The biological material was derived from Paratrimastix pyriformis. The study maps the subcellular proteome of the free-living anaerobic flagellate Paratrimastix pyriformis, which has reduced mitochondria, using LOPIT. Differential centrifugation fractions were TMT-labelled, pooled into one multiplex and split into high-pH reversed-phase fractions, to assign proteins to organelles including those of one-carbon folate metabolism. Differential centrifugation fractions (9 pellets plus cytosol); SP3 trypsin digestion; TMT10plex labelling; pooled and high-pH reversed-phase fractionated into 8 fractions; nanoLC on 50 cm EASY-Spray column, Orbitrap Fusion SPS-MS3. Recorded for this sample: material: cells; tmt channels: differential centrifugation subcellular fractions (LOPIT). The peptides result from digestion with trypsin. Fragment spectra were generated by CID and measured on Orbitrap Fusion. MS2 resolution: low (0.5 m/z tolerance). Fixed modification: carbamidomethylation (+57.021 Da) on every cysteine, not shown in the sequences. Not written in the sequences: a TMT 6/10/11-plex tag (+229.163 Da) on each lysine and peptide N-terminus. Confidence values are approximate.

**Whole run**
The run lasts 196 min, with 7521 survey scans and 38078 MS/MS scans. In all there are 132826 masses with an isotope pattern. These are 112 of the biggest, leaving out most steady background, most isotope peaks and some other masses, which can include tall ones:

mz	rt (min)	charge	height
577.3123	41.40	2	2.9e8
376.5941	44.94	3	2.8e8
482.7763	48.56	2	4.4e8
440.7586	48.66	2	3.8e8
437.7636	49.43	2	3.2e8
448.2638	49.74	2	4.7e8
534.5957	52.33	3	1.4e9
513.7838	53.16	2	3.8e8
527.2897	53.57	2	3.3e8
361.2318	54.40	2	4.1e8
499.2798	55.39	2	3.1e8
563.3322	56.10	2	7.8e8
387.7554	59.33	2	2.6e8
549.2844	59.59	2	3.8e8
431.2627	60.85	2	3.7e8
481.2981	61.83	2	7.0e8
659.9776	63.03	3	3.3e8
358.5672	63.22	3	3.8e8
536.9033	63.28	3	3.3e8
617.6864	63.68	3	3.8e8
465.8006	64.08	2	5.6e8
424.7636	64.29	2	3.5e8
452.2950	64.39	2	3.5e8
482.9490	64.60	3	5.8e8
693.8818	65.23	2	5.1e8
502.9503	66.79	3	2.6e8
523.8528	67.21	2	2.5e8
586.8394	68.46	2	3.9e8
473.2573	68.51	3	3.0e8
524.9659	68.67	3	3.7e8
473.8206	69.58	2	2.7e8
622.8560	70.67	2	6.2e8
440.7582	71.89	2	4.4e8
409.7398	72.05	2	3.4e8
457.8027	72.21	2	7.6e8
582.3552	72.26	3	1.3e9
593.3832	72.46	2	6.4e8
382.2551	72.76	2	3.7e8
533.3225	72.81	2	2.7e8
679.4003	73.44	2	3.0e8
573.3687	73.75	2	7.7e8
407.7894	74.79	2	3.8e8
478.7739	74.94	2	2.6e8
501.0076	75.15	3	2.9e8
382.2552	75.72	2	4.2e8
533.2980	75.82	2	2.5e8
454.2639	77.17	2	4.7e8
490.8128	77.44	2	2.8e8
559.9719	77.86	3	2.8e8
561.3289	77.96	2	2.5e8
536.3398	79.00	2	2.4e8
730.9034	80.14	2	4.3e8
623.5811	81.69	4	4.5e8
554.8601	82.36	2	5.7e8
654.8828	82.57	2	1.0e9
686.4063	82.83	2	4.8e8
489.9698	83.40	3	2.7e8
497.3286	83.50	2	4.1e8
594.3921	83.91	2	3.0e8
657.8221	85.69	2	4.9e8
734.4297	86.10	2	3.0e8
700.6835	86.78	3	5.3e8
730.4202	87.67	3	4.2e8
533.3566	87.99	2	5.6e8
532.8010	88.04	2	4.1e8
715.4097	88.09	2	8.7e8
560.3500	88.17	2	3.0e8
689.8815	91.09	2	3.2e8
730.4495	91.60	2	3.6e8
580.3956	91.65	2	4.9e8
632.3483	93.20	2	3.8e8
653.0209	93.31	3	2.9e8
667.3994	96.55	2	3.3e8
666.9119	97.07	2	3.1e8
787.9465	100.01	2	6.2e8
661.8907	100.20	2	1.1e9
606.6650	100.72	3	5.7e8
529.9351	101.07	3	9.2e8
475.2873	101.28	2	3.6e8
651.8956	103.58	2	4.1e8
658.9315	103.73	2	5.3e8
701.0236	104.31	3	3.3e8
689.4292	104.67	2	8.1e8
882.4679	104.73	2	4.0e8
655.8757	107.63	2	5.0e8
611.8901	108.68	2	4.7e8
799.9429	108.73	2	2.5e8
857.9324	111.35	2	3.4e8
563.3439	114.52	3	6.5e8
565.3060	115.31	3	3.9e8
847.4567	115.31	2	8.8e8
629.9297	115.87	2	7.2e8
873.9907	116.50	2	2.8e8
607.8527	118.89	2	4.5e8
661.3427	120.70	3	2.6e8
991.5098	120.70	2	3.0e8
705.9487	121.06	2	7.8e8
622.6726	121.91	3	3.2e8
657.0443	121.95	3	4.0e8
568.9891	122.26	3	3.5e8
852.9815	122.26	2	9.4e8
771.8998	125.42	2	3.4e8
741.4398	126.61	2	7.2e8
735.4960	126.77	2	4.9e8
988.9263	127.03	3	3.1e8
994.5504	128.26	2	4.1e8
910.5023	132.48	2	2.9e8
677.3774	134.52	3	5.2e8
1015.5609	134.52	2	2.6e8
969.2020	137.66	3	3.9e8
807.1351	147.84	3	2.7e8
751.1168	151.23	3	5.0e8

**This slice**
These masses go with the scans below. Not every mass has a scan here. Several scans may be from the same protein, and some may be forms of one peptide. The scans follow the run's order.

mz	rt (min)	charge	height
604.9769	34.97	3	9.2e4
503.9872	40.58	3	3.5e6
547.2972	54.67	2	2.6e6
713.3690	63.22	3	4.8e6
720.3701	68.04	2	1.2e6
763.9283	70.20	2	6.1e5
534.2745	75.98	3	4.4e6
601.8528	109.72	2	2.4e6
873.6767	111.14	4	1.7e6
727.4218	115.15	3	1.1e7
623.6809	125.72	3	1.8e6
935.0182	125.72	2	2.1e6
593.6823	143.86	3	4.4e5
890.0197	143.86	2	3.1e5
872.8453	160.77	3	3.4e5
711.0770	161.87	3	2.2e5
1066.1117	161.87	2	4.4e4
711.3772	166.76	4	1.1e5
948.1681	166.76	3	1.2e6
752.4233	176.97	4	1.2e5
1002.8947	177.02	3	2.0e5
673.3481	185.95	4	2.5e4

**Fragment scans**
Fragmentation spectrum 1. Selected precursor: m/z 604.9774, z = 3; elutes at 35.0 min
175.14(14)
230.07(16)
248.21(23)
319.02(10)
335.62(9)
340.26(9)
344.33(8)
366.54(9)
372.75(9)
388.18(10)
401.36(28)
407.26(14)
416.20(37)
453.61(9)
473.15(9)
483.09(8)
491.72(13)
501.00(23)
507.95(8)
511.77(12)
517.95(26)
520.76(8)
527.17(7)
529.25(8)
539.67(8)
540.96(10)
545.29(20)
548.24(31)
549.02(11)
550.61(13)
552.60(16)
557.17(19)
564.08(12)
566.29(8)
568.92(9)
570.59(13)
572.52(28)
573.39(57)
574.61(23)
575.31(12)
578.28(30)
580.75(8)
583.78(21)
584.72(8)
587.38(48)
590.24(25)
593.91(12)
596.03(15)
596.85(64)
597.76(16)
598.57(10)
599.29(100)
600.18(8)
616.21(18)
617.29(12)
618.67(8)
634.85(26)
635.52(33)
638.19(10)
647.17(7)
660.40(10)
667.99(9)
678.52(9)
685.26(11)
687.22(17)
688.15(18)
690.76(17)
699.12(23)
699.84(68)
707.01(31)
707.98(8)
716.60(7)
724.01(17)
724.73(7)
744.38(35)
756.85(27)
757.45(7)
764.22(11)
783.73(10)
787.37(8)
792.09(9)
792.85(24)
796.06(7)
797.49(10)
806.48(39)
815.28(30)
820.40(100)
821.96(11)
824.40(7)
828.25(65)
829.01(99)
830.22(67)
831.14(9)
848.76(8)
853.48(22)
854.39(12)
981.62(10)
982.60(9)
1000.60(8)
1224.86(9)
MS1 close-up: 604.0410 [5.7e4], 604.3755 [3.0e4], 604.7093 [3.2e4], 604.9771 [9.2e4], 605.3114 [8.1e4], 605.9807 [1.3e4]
Putative peptide: ADEAAGAQGGAAGRPER - very strong
Ions assigned: 175.14 y1 +R; 401.36 y3 +PE; 557.17 y4 +R; 685.26 y6 +AG; 407.26 y8(2+) +GA; 564.08 y12(2+); 634.85 y14(2+) +AA; 699.84 y15(2+) +E; 756.85 y16(2+) +D; 416.20 b2 +AD; 545.29 b3 +E; 616.21 b4 +A; 687.22 b5 +A; 744.38 b6 +G; 815.28 b7 +A; 1000.60 b9 +QG; 501.00 b9(2+); 529.25 b10(2+) +G; 707.01 b14(2+); 820.40 b16(2+) +PE; 797.49 b7-H2O; 388.18 a2; 787.37 a7

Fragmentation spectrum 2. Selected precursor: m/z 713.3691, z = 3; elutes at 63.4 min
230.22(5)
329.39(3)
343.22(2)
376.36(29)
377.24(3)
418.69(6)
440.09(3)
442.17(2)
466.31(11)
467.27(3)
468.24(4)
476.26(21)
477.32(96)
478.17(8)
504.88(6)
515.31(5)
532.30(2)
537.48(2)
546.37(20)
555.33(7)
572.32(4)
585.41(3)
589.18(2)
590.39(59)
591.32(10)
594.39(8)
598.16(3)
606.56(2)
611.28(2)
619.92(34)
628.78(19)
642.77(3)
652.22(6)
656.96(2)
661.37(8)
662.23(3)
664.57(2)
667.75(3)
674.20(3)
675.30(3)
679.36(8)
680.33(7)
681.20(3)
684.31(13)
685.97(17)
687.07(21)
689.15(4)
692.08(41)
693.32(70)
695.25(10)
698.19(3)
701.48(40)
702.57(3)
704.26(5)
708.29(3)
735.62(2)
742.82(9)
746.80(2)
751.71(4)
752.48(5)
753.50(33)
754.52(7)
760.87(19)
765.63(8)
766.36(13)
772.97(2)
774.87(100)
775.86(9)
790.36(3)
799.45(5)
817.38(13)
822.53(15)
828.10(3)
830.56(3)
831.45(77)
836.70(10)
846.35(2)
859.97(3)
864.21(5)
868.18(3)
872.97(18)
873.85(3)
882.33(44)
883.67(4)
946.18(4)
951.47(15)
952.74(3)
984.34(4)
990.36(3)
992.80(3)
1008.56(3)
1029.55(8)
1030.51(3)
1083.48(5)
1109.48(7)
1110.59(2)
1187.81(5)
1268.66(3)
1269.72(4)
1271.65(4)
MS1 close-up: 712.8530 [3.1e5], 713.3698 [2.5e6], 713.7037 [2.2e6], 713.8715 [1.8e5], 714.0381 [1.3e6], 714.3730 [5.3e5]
Putative peptide: VHQNQDGTM[+15.9949]EYLTK - very strong
Ions assigned: 376.36 y1 +K; 477.32 y2 +T; 590.39 y3 +L; 753.50 y4 +Y; 1029.55 y6 +M[+15.9949]E; 772.97 y11(2+); 466.31 b2 +VH; 951.47 b6; 476.26 b6(2+); 1008.56 b7 +G; 504.88 b7(2+); 1109.48 b8 +T; 555.33 b8(2+); 628.78 b9(2+) +M[+15.9949]; 693.32 b10(2+) +E; 774.87 b11(2+) +Y; 831.45 b12(2+) +L; 546.37 b8-H2O(2+); 619.92 b9-H2O(2+); 684.31 b10-H2O(2+); 822.53 b12-H2O(2+); 872.97 b13-H2O(2+); 882.33 b13(2+) or y5; 467.27 b2 M+1; 478.17 y2 M+1; 591.32 y3 M+1; 754.52 y4 M+1; 1030.51 y6 M+1; 1110.59 b8 M+1

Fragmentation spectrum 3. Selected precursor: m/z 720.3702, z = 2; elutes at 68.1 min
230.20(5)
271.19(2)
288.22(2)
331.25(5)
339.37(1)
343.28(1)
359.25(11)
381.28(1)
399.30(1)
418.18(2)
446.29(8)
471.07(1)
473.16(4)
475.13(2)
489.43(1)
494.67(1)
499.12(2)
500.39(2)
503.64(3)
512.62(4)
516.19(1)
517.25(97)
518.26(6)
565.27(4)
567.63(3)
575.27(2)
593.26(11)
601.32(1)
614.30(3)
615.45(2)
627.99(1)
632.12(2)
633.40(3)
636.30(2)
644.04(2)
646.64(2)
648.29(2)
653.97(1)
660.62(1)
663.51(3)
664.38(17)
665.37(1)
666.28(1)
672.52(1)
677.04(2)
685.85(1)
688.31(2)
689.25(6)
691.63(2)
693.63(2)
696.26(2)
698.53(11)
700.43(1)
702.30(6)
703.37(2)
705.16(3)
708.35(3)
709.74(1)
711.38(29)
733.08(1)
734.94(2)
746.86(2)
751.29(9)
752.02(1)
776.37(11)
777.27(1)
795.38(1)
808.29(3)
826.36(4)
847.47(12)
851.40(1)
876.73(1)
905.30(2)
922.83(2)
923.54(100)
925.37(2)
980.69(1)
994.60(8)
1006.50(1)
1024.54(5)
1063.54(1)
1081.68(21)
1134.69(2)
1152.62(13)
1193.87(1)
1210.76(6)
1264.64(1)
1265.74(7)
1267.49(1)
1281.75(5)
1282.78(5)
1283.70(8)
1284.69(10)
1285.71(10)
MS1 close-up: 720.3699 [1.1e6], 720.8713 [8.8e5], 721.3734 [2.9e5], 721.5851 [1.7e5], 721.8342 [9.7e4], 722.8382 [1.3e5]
Putative peptide: ESFASGDTQLR - very strong
Ions assigned: 517.25 y4; 689.25 y6 +GD; 776.37 y7 +S; 847.47 y8 +A; 994.60 y9 +F; 1081.68 y10 +S; 359.25 b1 +E; 446.29 b2 +S; 593.26 b3 +F; 664.38 b4 +A; 751.29 b5 +S; 808.29 b6 +G; 923.54 b7 +D; 1024.54 b8 +T; 1152.62 b9 +Q; 1265.74 b10 +L; 500.39 y4-NH3; 614.30 y5-H2O; 575.27 b3-H2O; 1134.69 b9-H2O; 331.25 a1; 418.18 a2; 565.27 a3; 711.38 prec-H2O(2+); 518.26 y4 M+1; 665.37 b4 M+1; 777.27 y7 M+1

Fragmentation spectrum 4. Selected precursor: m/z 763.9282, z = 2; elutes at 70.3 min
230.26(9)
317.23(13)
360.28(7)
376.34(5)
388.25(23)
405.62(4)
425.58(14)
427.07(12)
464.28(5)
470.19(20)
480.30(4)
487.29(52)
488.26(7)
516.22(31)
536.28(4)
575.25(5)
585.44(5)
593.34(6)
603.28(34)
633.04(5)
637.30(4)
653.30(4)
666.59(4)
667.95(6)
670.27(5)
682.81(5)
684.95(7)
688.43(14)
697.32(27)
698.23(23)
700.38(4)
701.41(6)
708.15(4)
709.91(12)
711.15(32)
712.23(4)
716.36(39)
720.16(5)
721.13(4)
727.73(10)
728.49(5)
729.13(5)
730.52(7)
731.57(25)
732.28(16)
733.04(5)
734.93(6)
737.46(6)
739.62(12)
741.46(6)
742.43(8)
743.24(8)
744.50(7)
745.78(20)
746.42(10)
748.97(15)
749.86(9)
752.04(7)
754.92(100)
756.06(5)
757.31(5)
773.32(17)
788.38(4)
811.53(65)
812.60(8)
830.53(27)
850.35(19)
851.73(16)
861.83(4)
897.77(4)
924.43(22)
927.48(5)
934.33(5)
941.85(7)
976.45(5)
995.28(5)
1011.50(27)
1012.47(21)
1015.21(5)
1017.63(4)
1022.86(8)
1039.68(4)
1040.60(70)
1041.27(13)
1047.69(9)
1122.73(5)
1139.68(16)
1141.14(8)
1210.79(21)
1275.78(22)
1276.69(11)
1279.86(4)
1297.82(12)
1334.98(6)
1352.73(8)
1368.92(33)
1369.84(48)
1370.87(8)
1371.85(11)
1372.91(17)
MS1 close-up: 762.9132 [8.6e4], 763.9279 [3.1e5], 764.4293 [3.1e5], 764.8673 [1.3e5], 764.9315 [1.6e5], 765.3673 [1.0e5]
Putative peptide: SAQSIGGPLPGSAR - very strong
Ions assigned: 487.29 y5; 697.32 y7 +PL; 811.53 y9 +GG; 924.43 y10 +I; 1011.50 y11 +S; 1139.68 y12 +Q; 1210.79 y13 +A; 317.23 b1 +S; 388.25 b2 +A; 516.22 b3 +Q; 603.28 b4 +S; 716.36 b5 +I; 773.32 b6 +G; 830.53 b7 +G; 927.48 b8 +P; 1040.60 b9 +L; 1352.73 b13; 470.19 y5-NH3; 737.46 y8-NH3; 585.44 b4-H2O; 360.28 a2; 575.25 a4; 688.43 a5; 754.92 prec-H2O(2+); 812.60 y9 M+1; 1012.47 y11 M+1

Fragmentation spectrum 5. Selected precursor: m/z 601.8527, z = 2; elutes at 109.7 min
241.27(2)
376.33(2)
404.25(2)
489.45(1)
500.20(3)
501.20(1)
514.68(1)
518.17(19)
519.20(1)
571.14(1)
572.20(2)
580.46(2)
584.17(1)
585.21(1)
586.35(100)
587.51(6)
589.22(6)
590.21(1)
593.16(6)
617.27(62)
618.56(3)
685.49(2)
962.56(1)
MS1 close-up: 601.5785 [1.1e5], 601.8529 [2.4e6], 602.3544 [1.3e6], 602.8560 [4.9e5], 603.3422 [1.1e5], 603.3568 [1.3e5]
Putative peptide: unassigned

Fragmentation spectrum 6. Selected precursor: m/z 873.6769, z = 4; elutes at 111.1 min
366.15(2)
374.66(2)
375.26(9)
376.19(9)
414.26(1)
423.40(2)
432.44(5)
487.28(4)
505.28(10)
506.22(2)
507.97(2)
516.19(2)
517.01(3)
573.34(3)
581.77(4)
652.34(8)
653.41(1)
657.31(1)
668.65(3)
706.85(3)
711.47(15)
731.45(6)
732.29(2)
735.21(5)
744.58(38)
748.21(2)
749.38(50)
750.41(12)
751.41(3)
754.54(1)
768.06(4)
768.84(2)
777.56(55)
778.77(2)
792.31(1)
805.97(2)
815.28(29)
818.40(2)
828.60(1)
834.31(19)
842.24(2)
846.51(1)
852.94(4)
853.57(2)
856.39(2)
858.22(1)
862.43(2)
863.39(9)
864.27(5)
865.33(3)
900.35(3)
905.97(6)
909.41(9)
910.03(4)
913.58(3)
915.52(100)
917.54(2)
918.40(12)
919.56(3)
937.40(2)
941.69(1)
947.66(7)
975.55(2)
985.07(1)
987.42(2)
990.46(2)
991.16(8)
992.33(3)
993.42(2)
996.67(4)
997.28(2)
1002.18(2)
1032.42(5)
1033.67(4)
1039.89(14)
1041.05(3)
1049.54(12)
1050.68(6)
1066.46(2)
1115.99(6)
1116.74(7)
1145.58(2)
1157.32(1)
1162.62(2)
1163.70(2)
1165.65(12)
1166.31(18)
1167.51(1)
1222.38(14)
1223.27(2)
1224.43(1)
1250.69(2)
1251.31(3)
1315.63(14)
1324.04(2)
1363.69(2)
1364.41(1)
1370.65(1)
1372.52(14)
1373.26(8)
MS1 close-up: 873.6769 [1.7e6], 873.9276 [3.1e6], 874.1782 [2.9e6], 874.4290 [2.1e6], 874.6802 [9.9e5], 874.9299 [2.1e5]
Putative peptide: DAEEEDPIIEHNDHEEVVLGENPFEK - very strong
Ions assigned: 376.19 y1 +K; 505.28 y2 +E; 652.34 y3 +F; 749.38 y4 +P; 375.26 y4(2+); 863.39 y5 +N; 1049.54 y7 +GE; 1162.62 y8 +L; 581.77 y8(2+); 918.40 b6; 937.40 b14(2+); 1066.46 b16(2+) +EE; 711.47 b16(3+); 1115.99 b17(2+) +V; 744.58 b17(3+); 1165.65 b18(2+) +V; 777.56 b18(3+); 1222.38 b19(2+) +L; 815.28 b19(3+); 1250.69 b20(2+) +G; 834.31 b20(3+); 1372.52 b22(2+) +EN; 915.52 b22(3+); 487.28 y2-H2O; 731.45 y4-H2O; 1145.58 y8-NH3; 900.35 b6-H2O; 506.22 y2 M+1; 653.41 y3 M+1; 732.29 y4-H2O M+1; 750.41 y4 M+1; 864.27 y5 M+1; 919.56 b6 M+1; 1050.68 y7 M+1; 1163.70 y8 M+1

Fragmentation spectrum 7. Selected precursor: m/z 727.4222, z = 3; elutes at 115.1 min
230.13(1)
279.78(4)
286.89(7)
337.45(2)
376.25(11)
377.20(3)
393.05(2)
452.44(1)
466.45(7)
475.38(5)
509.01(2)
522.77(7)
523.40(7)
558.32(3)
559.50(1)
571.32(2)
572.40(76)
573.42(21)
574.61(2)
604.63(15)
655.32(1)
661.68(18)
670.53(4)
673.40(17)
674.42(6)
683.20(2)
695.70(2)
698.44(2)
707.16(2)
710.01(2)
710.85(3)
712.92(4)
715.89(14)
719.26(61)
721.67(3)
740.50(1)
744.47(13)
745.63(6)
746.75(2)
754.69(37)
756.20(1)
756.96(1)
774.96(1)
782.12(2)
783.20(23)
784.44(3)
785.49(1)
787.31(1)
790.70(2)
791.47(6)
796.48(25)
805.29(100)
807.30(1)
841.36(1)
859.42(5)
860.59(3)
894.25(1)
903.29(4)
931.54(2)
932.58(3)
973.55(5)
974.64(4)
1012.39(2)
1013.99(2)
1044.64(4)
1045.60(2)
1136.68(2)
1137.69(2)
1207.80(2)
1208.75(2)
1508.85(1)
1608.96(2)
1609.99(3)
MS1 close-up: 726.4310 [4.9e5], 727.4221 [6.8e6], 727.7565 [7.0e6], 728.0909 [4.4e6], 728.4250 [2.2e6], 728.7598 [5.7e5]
Putative peptide: RGDLLFLYNDATPVK - very strong
Ions assigned: 376.25 y1 +K; 475.38 y2 +V; 572.40 y3 +P; 286.89 y3(2+); 673.40 y4 +T; 337.45 y4(2+); 744.47 y5 +A; 859.42 y6 +D; 973.55 y7 +N; 1136.68 y8 +Y; 558.32 b3 +RGD; 279.78 b3(2+); 931.54 b6 +LLF; 466.45 b6(2+); 1044.64 b7 +L; 522.77 b7(2+); 604.63 b8(2+) +Y; 661.68 b9(2+) +N; 719.26 b10(2+) +D; 754.69 b11(2+) +A; 805.29 b12(2+) +T; 903.29 b14(2+) +PV; 710.01 b10-H2O(2+); 377.20 y1 M+1; 573.42 y3 M+1; 674.42 y4 M+1; 745.63 y5 M+1; 1045.60 b7 M+1; 1137.69 y8 M+1

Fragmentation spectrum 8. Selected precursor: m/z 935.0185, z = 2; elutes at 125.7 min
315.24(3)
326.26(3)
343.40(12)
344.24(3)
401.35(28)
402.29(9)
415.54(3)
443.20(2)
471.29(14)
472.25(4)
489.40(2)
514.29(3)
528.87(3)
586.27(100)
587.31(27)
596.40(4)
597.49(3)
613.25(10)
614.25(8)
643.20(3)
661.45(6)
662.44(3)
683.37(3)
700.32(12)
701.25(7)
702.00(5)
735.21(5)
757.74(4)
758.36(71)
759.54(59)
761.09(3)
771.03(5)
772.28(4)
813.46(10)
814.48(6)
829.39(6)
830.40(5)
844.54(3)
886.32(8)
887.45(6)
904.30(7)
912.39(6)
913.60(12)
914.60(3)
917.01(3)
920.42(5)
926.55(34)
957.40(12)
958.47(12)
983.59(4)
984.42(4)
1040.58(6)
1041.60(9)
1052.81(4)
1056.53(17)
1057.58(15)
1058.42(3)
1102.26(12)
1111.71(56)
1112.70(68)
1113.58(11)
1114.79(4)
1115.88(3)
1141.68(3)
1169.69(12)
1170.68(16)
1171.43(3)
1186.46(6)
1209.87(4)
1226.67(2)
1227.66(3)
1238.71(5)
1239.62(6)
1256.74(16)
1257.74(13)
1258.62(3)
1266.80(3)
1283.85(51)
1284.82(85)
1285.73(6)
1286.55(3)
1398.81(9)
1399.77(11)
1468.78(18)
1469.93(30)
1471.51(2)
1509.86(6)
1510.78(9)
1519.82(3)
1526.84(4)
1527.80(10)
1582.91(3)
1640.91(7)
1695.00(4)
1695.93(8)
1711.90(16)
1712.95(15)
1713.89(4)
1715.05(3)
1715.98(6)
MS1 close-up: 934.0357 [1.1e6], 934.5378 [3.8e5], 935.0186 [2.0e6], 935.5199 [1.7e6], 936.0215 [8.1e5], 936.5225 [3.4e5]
Putative peptide: LQDGDAGAVLSPDLLR - very strong
Ions assigned: 401.35 y3 +LLR; 613.25 y5 +PD; 700.32 y6 +S; 813.46 y7 +L; 983.59 y9 +AV; 1040.58 y10 +G; 1111.71 y11 +A; 1226.67 y12 +D; 1283.85 y13 +G; 1398.81 y14 +D; 1526.84 y15 +Q; 343.40 b1 +L; 471.29 b2 +Q; 586.27 b3 +D; 758.36 b5 +GD; 829.39 b6 +A; 886.32 b7 +G; 957.40 b8 +A; 1056.53 b9 +V; 1169.69 b10 +L; 1256.74 b11 +S; 1468.78 b13 +PD; 1695.00 b15 +LL; 596.40 y5-NH3; 683.37 y6-NH3; 1238.71 b11-H2O; 1239.62 b11-NH3; 315.24 a1; 443.20 a2; 1141.68 a10; 402.29 y3 M+1; 472.25 b2 M+1; 587.31 b3 M+1; 701.25 y6 M+1; 814.48 y7 M+1; 887.45 b7 M+1; 1257.74 b11 M+1

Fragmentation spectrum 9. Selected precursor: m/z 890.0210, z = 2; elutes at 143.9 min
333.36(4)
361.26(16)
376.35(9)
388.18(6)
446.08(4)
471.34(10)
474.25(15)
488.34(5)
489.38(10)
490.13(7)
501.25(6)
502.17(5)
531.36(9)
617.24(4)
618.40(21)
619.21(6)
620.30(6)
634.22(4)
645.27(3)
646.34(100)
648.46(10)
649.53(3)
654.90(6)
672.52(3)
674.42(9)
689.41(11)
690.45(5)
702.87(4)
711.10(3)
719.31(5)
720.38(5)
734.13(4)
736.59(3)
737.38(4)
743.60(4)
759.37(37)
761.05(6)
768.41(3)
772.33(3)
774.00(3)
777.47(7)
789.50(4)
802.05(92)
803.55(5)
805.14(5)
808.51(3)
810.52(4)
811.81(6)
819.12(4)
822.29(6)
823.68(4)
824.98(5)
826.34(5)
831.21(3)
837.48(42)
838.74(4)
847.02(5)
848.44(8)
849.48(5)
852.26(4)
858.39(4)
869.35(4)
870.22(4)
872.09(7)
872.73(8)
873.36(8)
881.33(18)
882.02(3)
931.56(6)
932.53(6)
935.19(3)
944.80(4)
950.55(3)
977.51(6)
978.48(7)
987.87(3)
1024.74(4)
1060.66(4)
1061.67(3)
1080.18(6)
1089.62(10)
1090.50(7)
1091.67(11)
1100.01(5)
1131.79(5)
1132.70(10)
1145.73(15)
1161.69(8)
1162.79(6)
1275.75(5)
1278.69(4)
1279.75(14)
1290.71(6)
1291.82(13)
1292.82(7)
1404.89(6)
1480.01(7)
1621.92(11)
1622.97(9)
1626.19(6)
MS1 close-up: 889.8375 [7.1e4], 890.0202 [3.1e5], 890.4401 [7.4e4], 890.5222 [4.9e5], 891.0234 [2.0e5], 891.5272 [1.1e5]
Putative peptide: ASLFAEELAELK - very strong
Ions assigned: 376.35 y1 +K; 489.38 y2 +L; 618.40 y3 +E; 689.41 y4 +A; 931.56 y6 +EL; 1060.66 y7 +E; 1131.79 y8 +A; 1278.69 y9 +F; 388.18 b2 +AS; 501.25 b3 +L; 648.46 b4 +F; 848.44 b6 +AE; 977.51 b7 +E; 1161.69 b9 +LA; 1290.71 b10 +E; 471.34 y2-H2O; 672.52 y4-NH3; 881.33 prec-H2O(2+); 619.21 y3 M+1; 649.53 b4 M+1; 690.45 y4 M+1; 849.48 b6 M+1; 1162.79 b9 M+1

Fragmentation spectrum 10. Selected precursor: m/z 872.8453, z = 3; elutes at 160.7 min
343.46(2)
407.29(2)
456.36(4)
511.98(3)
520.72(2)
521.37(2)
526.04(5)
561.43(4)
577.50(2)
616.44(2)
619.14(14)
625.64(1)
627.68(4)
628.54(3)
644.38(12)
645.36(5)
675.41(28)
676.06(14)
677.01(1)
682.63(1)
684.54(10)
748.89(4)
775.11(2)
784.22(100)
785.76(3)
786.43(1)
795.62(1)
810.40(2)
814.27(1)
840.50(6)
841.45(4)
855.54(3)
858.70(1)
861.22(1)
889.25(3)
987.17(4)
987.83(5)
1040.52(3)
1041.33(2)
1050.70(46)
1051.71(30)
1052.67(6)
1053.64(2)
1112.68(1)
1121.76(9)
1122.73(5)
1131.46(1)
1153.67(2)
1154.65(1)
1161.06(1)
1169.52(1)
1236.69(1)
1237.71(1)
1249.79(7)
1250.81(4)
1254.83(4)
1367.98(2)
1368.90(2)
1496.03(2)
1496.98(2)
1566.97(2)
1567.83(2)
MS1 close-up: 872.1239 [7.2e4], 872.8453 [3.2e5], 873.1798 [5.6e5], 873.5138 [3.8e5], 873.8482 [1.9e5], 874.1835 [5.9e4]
Putative peptide: LLPGAETELTIQAPLPVPLTASR - very strong
Ions assigned: 644.38 y6; 840.50 y8 +PV; 1050.70 y10 +PL; 526.04 y10(2+); 1121.76 y11 +A; 561.43 y11(2+); 1249.79 y12 +Q; 456.36 b2 +LL; 1040.52 b8; 1153.67 b9 +L; 1254.83 b10 +T; 684.54 b11(2+) +I; 1496.03 b12 +Q; 1566.97 b13 +A; 784.22 b13(2+); 889.25 b15(2+) +PL; 987.17 b17(2+) +PV; 619.14 b10-H2O(2+); 675.41 b11-H2O(2+); 775.11 b13-H2O(2+); 645.36 y6 M+1; 841.45 y8 M+1; 1041.33 b8 M+1; 1051.71 y10 M+1; 1122.73 y11 M+1; 1154.65 b9 M+1; 1250.81 y12 M+1; 1496.98 b12 M+1; 1567.83 b13 M+1

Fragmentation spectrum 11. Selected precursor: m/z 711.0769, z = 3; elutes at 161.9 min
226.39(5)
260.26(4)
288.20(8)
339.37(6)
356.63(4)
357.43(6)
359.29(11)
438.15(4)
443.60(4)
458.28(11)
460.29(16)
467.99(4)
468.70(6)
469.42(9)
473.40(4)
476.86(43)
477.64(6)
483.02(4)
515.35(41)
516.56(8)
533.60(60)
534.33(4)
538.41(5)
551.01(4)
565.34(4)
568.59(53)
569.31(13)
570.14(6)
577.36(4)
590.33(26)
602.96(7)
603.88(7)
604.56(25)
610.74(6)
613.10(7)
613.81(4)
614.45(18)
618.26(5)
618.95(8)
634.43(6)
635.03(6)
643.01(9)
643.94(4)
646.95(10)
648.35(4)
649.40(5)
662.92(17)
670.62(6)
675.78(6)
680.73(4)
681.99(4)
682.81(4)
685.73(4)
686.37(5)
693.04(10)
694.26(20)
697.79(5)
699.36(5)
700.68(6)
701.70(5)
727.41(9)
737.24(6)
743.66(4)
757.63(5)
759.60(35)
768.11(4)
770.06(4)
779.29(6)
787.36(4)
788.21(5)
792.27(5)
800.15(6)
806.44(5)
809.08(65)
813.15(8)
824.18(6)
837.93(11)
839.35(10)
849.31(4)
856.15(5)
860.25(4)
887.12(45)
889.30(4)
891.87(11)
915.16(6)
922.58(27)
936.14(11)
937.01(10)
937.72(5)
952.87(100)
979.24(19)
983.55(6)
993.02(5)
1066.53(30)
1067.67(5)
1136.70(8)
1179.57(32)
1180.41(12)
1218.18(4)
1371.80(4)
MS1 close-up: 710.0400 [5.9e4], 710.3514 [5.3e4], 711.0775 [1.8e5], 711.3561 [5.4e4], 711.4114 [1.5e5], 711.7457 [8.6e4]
Putative peptide: AYLCSLELPQLVGVALR - very strong
Ions assigned: 288.20 y2 +LR; 359.29 y3 +A; 458.28 y4 +V; 515.35 y5 +G; 614.45 y6 +V; 727.41 y7 +L; 476.86 y9(2+) +PQ; 533.60 y10(2+) +L; 577.36 b3 +AYL; 469.42 b6(2+) +CSL; 1066.53 b7 +E; 1179.57 b8 +L; 590.33 b8(2+); 759.60 b11(2+) +PQL; 809.08 b12(2+) +V; 837.93 b13(2+) +G; 887.12 b14(2+) +V; 922.58 b15(2+) +A; 979.24 b16(2+) +L; 806.44 b5-H2O; 1067.67 b7 M+1; 1180.41 b8 M+1

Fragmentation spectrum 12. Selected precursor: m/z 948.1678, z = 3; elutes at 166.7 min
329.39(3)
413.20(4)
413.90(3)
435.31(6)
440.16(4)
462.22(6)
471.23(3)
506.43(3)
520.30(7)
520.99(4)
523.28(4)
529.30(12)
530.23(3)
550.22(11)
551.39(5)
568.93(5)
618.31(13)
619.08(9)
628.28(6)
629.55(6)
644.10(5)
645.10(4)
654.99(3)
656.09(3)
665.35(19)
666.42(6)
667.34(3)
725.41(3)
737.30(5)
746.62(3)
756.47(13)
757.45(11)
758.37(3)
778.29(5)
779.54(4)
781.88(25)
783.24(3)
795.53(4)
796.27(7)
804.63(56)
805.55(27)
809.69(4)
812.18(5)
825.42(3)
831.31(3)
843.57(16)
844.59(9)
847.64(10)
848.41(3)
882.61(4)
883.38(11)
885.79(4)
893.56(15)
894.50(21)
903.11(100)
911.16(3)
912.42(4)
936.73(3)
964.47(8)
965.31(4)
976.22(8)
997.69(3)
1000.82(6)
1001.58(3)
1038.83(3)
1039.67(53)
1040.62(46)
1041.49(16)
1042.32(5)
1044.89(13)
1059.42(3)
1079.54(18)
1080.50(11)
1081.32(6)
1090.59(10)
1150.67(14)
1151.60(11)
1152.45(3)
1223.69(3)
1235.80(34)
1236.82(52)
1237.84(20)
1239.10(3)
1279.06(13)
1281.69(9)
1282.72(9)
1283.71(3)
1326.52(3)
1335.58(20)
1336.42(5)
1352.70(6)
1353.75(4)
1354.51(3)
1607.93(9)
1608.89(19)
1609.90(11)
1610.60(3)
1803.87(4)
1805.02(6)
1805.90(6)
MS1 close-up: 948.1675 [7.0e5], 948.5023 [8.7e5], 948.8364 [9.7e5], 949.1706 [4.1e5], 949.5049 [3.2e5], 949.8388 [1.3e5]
Putative peptide: VSIVQSPVPVPSAAMADADLDDFLR - very strong
Ions assigned: 435.31 y3 +FLR; 550.22 y4 +D; 665.35 y5 +D; 893.56 y7 +DL; 964.47 y8 +A; 1079.54 y9 +D; 1150.67 y10 +A; 1281.69 y11 +M; 1352.70 y12 +A; 804.63 y15(2+) +PSA; 1803.87 y17 +PV; 329.39 b1 +V; 529.30 b3 +SI; 843.57 b6 +VQS; 1039.67 b8 +PV; 1235.80 b10 +PV; 781.88 b14(2+); 882.61 b16(2+) +MA; 1335.58 y12-NH3; 530.23 b3 M+1; 551.39 y4 M+1; 666.42 y5 M+1; 844.59 b6 M+1; 965.31 y8 M+1; 1080.50 y9 M+1; 1151.60 y10 M+1; 1336.42 y12-NH3 M+1; 1353.75 y12 M+1; 1805.02 y17 M+1

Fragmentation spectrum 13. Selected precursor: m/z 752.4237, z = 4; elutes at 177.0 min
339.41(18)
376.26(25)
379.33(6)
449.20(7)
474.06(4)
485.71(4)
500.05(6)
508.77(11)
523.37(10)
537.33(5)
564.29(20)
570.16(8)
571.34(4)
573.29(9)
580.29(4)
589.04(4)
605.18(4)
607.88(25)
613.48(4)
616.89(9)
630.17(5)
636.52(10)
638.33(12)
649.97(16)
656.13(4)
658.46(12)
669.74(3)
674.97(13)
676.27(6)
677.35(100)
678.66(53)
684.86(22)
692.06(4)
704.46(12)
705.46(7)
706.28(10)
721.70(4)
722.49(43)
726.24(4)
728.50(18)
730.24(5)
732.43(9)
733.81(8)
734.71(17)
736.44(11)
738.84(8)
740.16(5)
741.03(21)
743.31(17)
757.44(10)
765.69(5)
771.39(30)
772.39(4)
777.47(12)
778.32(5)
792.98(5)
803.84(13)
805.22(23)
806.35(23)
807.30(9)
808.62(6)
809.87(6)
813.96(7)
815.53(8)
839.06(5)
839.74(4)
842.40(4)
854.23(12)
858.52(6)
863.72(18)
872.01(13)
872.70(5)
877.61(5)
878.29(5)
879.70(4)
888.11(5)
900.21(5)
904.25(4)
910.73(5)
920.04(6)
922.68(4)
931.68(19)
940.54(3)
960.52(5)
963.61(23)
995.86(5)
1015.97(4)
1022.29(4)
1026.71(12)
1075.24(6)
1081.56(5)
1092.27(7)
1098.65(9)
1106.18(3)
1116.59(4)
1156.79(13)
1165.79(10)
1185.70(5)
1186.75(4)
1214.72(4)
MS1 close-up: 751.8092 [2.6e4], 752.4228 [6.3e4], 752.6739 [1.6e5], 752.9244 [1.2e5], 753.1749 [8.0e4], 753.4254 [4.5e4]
Putative peptide: ALMLVTGTESPVVVVLSGSMEPGFK - very strong
Ions assigned: 376.26 y1 +K; 523.37 y2 +F; 580.29 y3 +G; 677.35 y4 +P; 339.41 y4(2+); 806.35 y5 +E; 1081.56 y8 +GSM; 888.11 y15(2+); 931.68 y16(2+) +S; 1075.24 y19(2+) +GTE; 658.46 b4; 757.44 b5 +V; 858.52 b6 +T; 863.72 b15(2+); 963.61 b17(2+) +LS; 1165.79 b21(2+); 1026.71 b19-H2O(2+); 1156.79 b21-H2O(2+); 807.30 y5 M+1

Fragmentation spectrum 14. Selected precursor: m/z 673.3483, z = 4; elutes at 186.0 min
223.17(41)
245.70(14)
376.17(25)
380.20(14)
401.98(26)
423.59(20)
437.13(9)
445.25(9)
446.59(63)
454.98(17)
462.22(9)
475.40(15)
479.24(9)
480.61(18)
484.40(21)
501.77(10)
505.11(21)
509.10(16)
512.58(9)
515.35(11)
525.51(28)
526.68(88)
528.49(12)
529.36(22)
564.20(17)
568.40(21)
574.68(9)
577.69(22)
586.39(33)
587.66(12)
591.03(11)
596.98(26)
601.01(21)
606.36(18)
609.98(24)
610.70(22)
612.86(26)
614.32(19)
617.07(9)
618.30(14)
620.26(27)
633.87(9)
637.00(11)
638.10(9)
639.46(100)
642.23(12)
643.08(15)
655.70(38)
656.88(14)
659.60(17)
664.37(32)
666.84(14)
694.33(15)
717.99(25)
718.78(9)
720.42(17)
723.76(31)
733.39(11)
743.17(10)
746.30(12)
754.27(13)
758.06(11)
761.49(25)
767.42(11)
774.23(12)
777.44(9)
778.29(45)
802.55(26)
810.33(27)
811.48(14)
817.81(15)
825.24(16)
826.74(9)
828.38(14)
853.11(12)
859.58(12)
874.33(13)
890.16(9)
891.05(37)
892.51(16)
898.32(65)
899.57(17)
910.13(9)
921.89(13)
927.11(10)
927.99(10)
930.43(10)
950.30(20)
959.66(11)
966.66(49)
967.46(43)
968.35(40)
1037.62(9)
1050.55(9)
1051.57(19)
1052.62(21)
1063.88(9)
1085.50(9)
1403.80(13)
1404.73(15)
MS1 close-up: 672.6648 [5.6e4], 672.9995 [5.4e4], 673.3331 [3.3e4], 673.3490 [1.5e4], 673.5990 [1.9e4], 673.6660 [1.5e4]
Putative peptide: no confident match

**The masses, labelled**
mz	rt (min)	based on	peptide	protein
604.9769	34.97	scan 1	ADEAAGAQGGAAGRPER	TmcB/TmcC TPR repeats domain-containing protein (A0ABQ8UZF1)
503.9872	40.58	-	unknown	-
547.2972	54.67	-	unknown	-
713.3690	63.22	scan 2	VHQNQDGTM[+15.9949]EYLTK	Signal peptidase complex catalytic subunit SEC11 (A0ABQ8UXP8)
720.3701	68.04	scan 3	ESFASGDTQLR	Uncharacterized protein (A0ABQ8UK74)
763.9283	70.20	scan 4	SAQSIGGPLPGSAR	TmcB/TmcC TPR repeats domain-containing protein (A0ABQ8UZF1)
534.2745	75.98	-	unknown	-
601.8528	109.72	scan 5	unknown	-
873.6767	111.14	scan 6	DAEEEDPIIEHNDHEEVVLGENPFEK	Ribosomal biogenesis regulatory protein (A0ABQ8UJU4)
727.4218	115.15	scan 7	RGDLLFLYNDATPVK	Signal peptidase complex catalytic subunit SEC11 (A0ABQ8UXP8)
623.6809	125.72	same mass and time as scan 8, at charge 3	LQDGDAGAVLSPDLLR	Phosphatidylinositol-glycan biosynthesis class S protein (A0ABQ8UCV0)
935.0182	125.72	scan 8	LQDGDAGAVLSPDLLR	Phosphatidylinositol-glycan biosynthesis class S protein (A0ABQ8UCV0)
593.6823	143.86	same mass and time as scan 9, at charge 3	ASLFAEELAELK	Signal peptidase complex catalytic subunit SEC11 (A0ABQ8UXP8)
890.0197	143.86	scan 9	ASLFAEELAELK	Signal peptidase complex catalytic subunit SEC11 (A0ABQ8UXP8)
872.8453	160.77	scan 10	LLPGAETELTIQAPLPVPLTASR	Uncharacterized protein (A0ABQ8UK74)
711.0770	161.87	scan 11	AYLCSLELPQLVGVALR	Ribosomal biogenesis regulatory protein (A0ABQ8UJU4)
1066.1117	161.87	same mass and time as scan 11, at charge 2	AYLCSLELPQLVGVALR	Ribosomal biogenesis regulatory protein (A0ABQ8UJU4)
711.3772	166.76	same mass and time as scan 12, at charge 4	VSIVQSPVPVPSAAMADADLDDFLR	Phosphatidylinositol-glycan biosynthesis class S protein (A0ABQ8UCV0)
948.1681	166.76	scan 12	VSIVQSPVPVPSAAMADADLDDFLR	Phosphatidylinositol-glycan biosynthesis class S protein (A0ABQ8UCV0)
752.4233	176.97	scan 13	ALMLVTGTESPVVVVLSGSMEPGFK	Signal peptidase complex catalytic subunit SEC11 (A0ABQ8UXP8)
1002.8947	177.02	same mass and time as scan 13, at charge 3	ALMLVTGTESPVVVVLSGSMEPGFK	Signal peptidase complex catalytic subunit SEC11 (A0ABQ8UXP8)
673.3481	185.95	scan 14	unknown	-

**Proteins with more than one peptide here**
- Scans 1 and 4: 2 peptides of TmcB/TmcC TPR repeats domain-containing protein (PAPYR_1365, A0ABQ8UZF1). These scans cover residues 699-715 and 1447-1460 of its 1833 residues.
- Scans 2, 7, 9 and 13: 4 peptides of Signal peptidase complex catalytic subunit SEC11 (PAPYR_965, A0ABQ8UXP8). These scans cover residues 2-13, 40-79 and 102-115 of its 180 residues.
- Scans 3 and 10: 2 peptides of Uncharacterized protein (PAPYR_5586, A0ABQ8UK74). These scans cover residues 15-48 of its 164 residues.
- Scans 6 and 11: 2 peptides of Ribosomal biogenesis regulatory protein (PAPYR_5147, A0ABQ8UJU4). These scans cover residues 121-146 and 547-563 of its 593 residues.
- Scans 8 and 12: 2 peptides of Phosphatidylinositol-glycan biosynthesis class S protein (PAPYR_8087, A0ABQ8UCV0). These scans cover residues 86-110 and 251-266 of its 585 residues.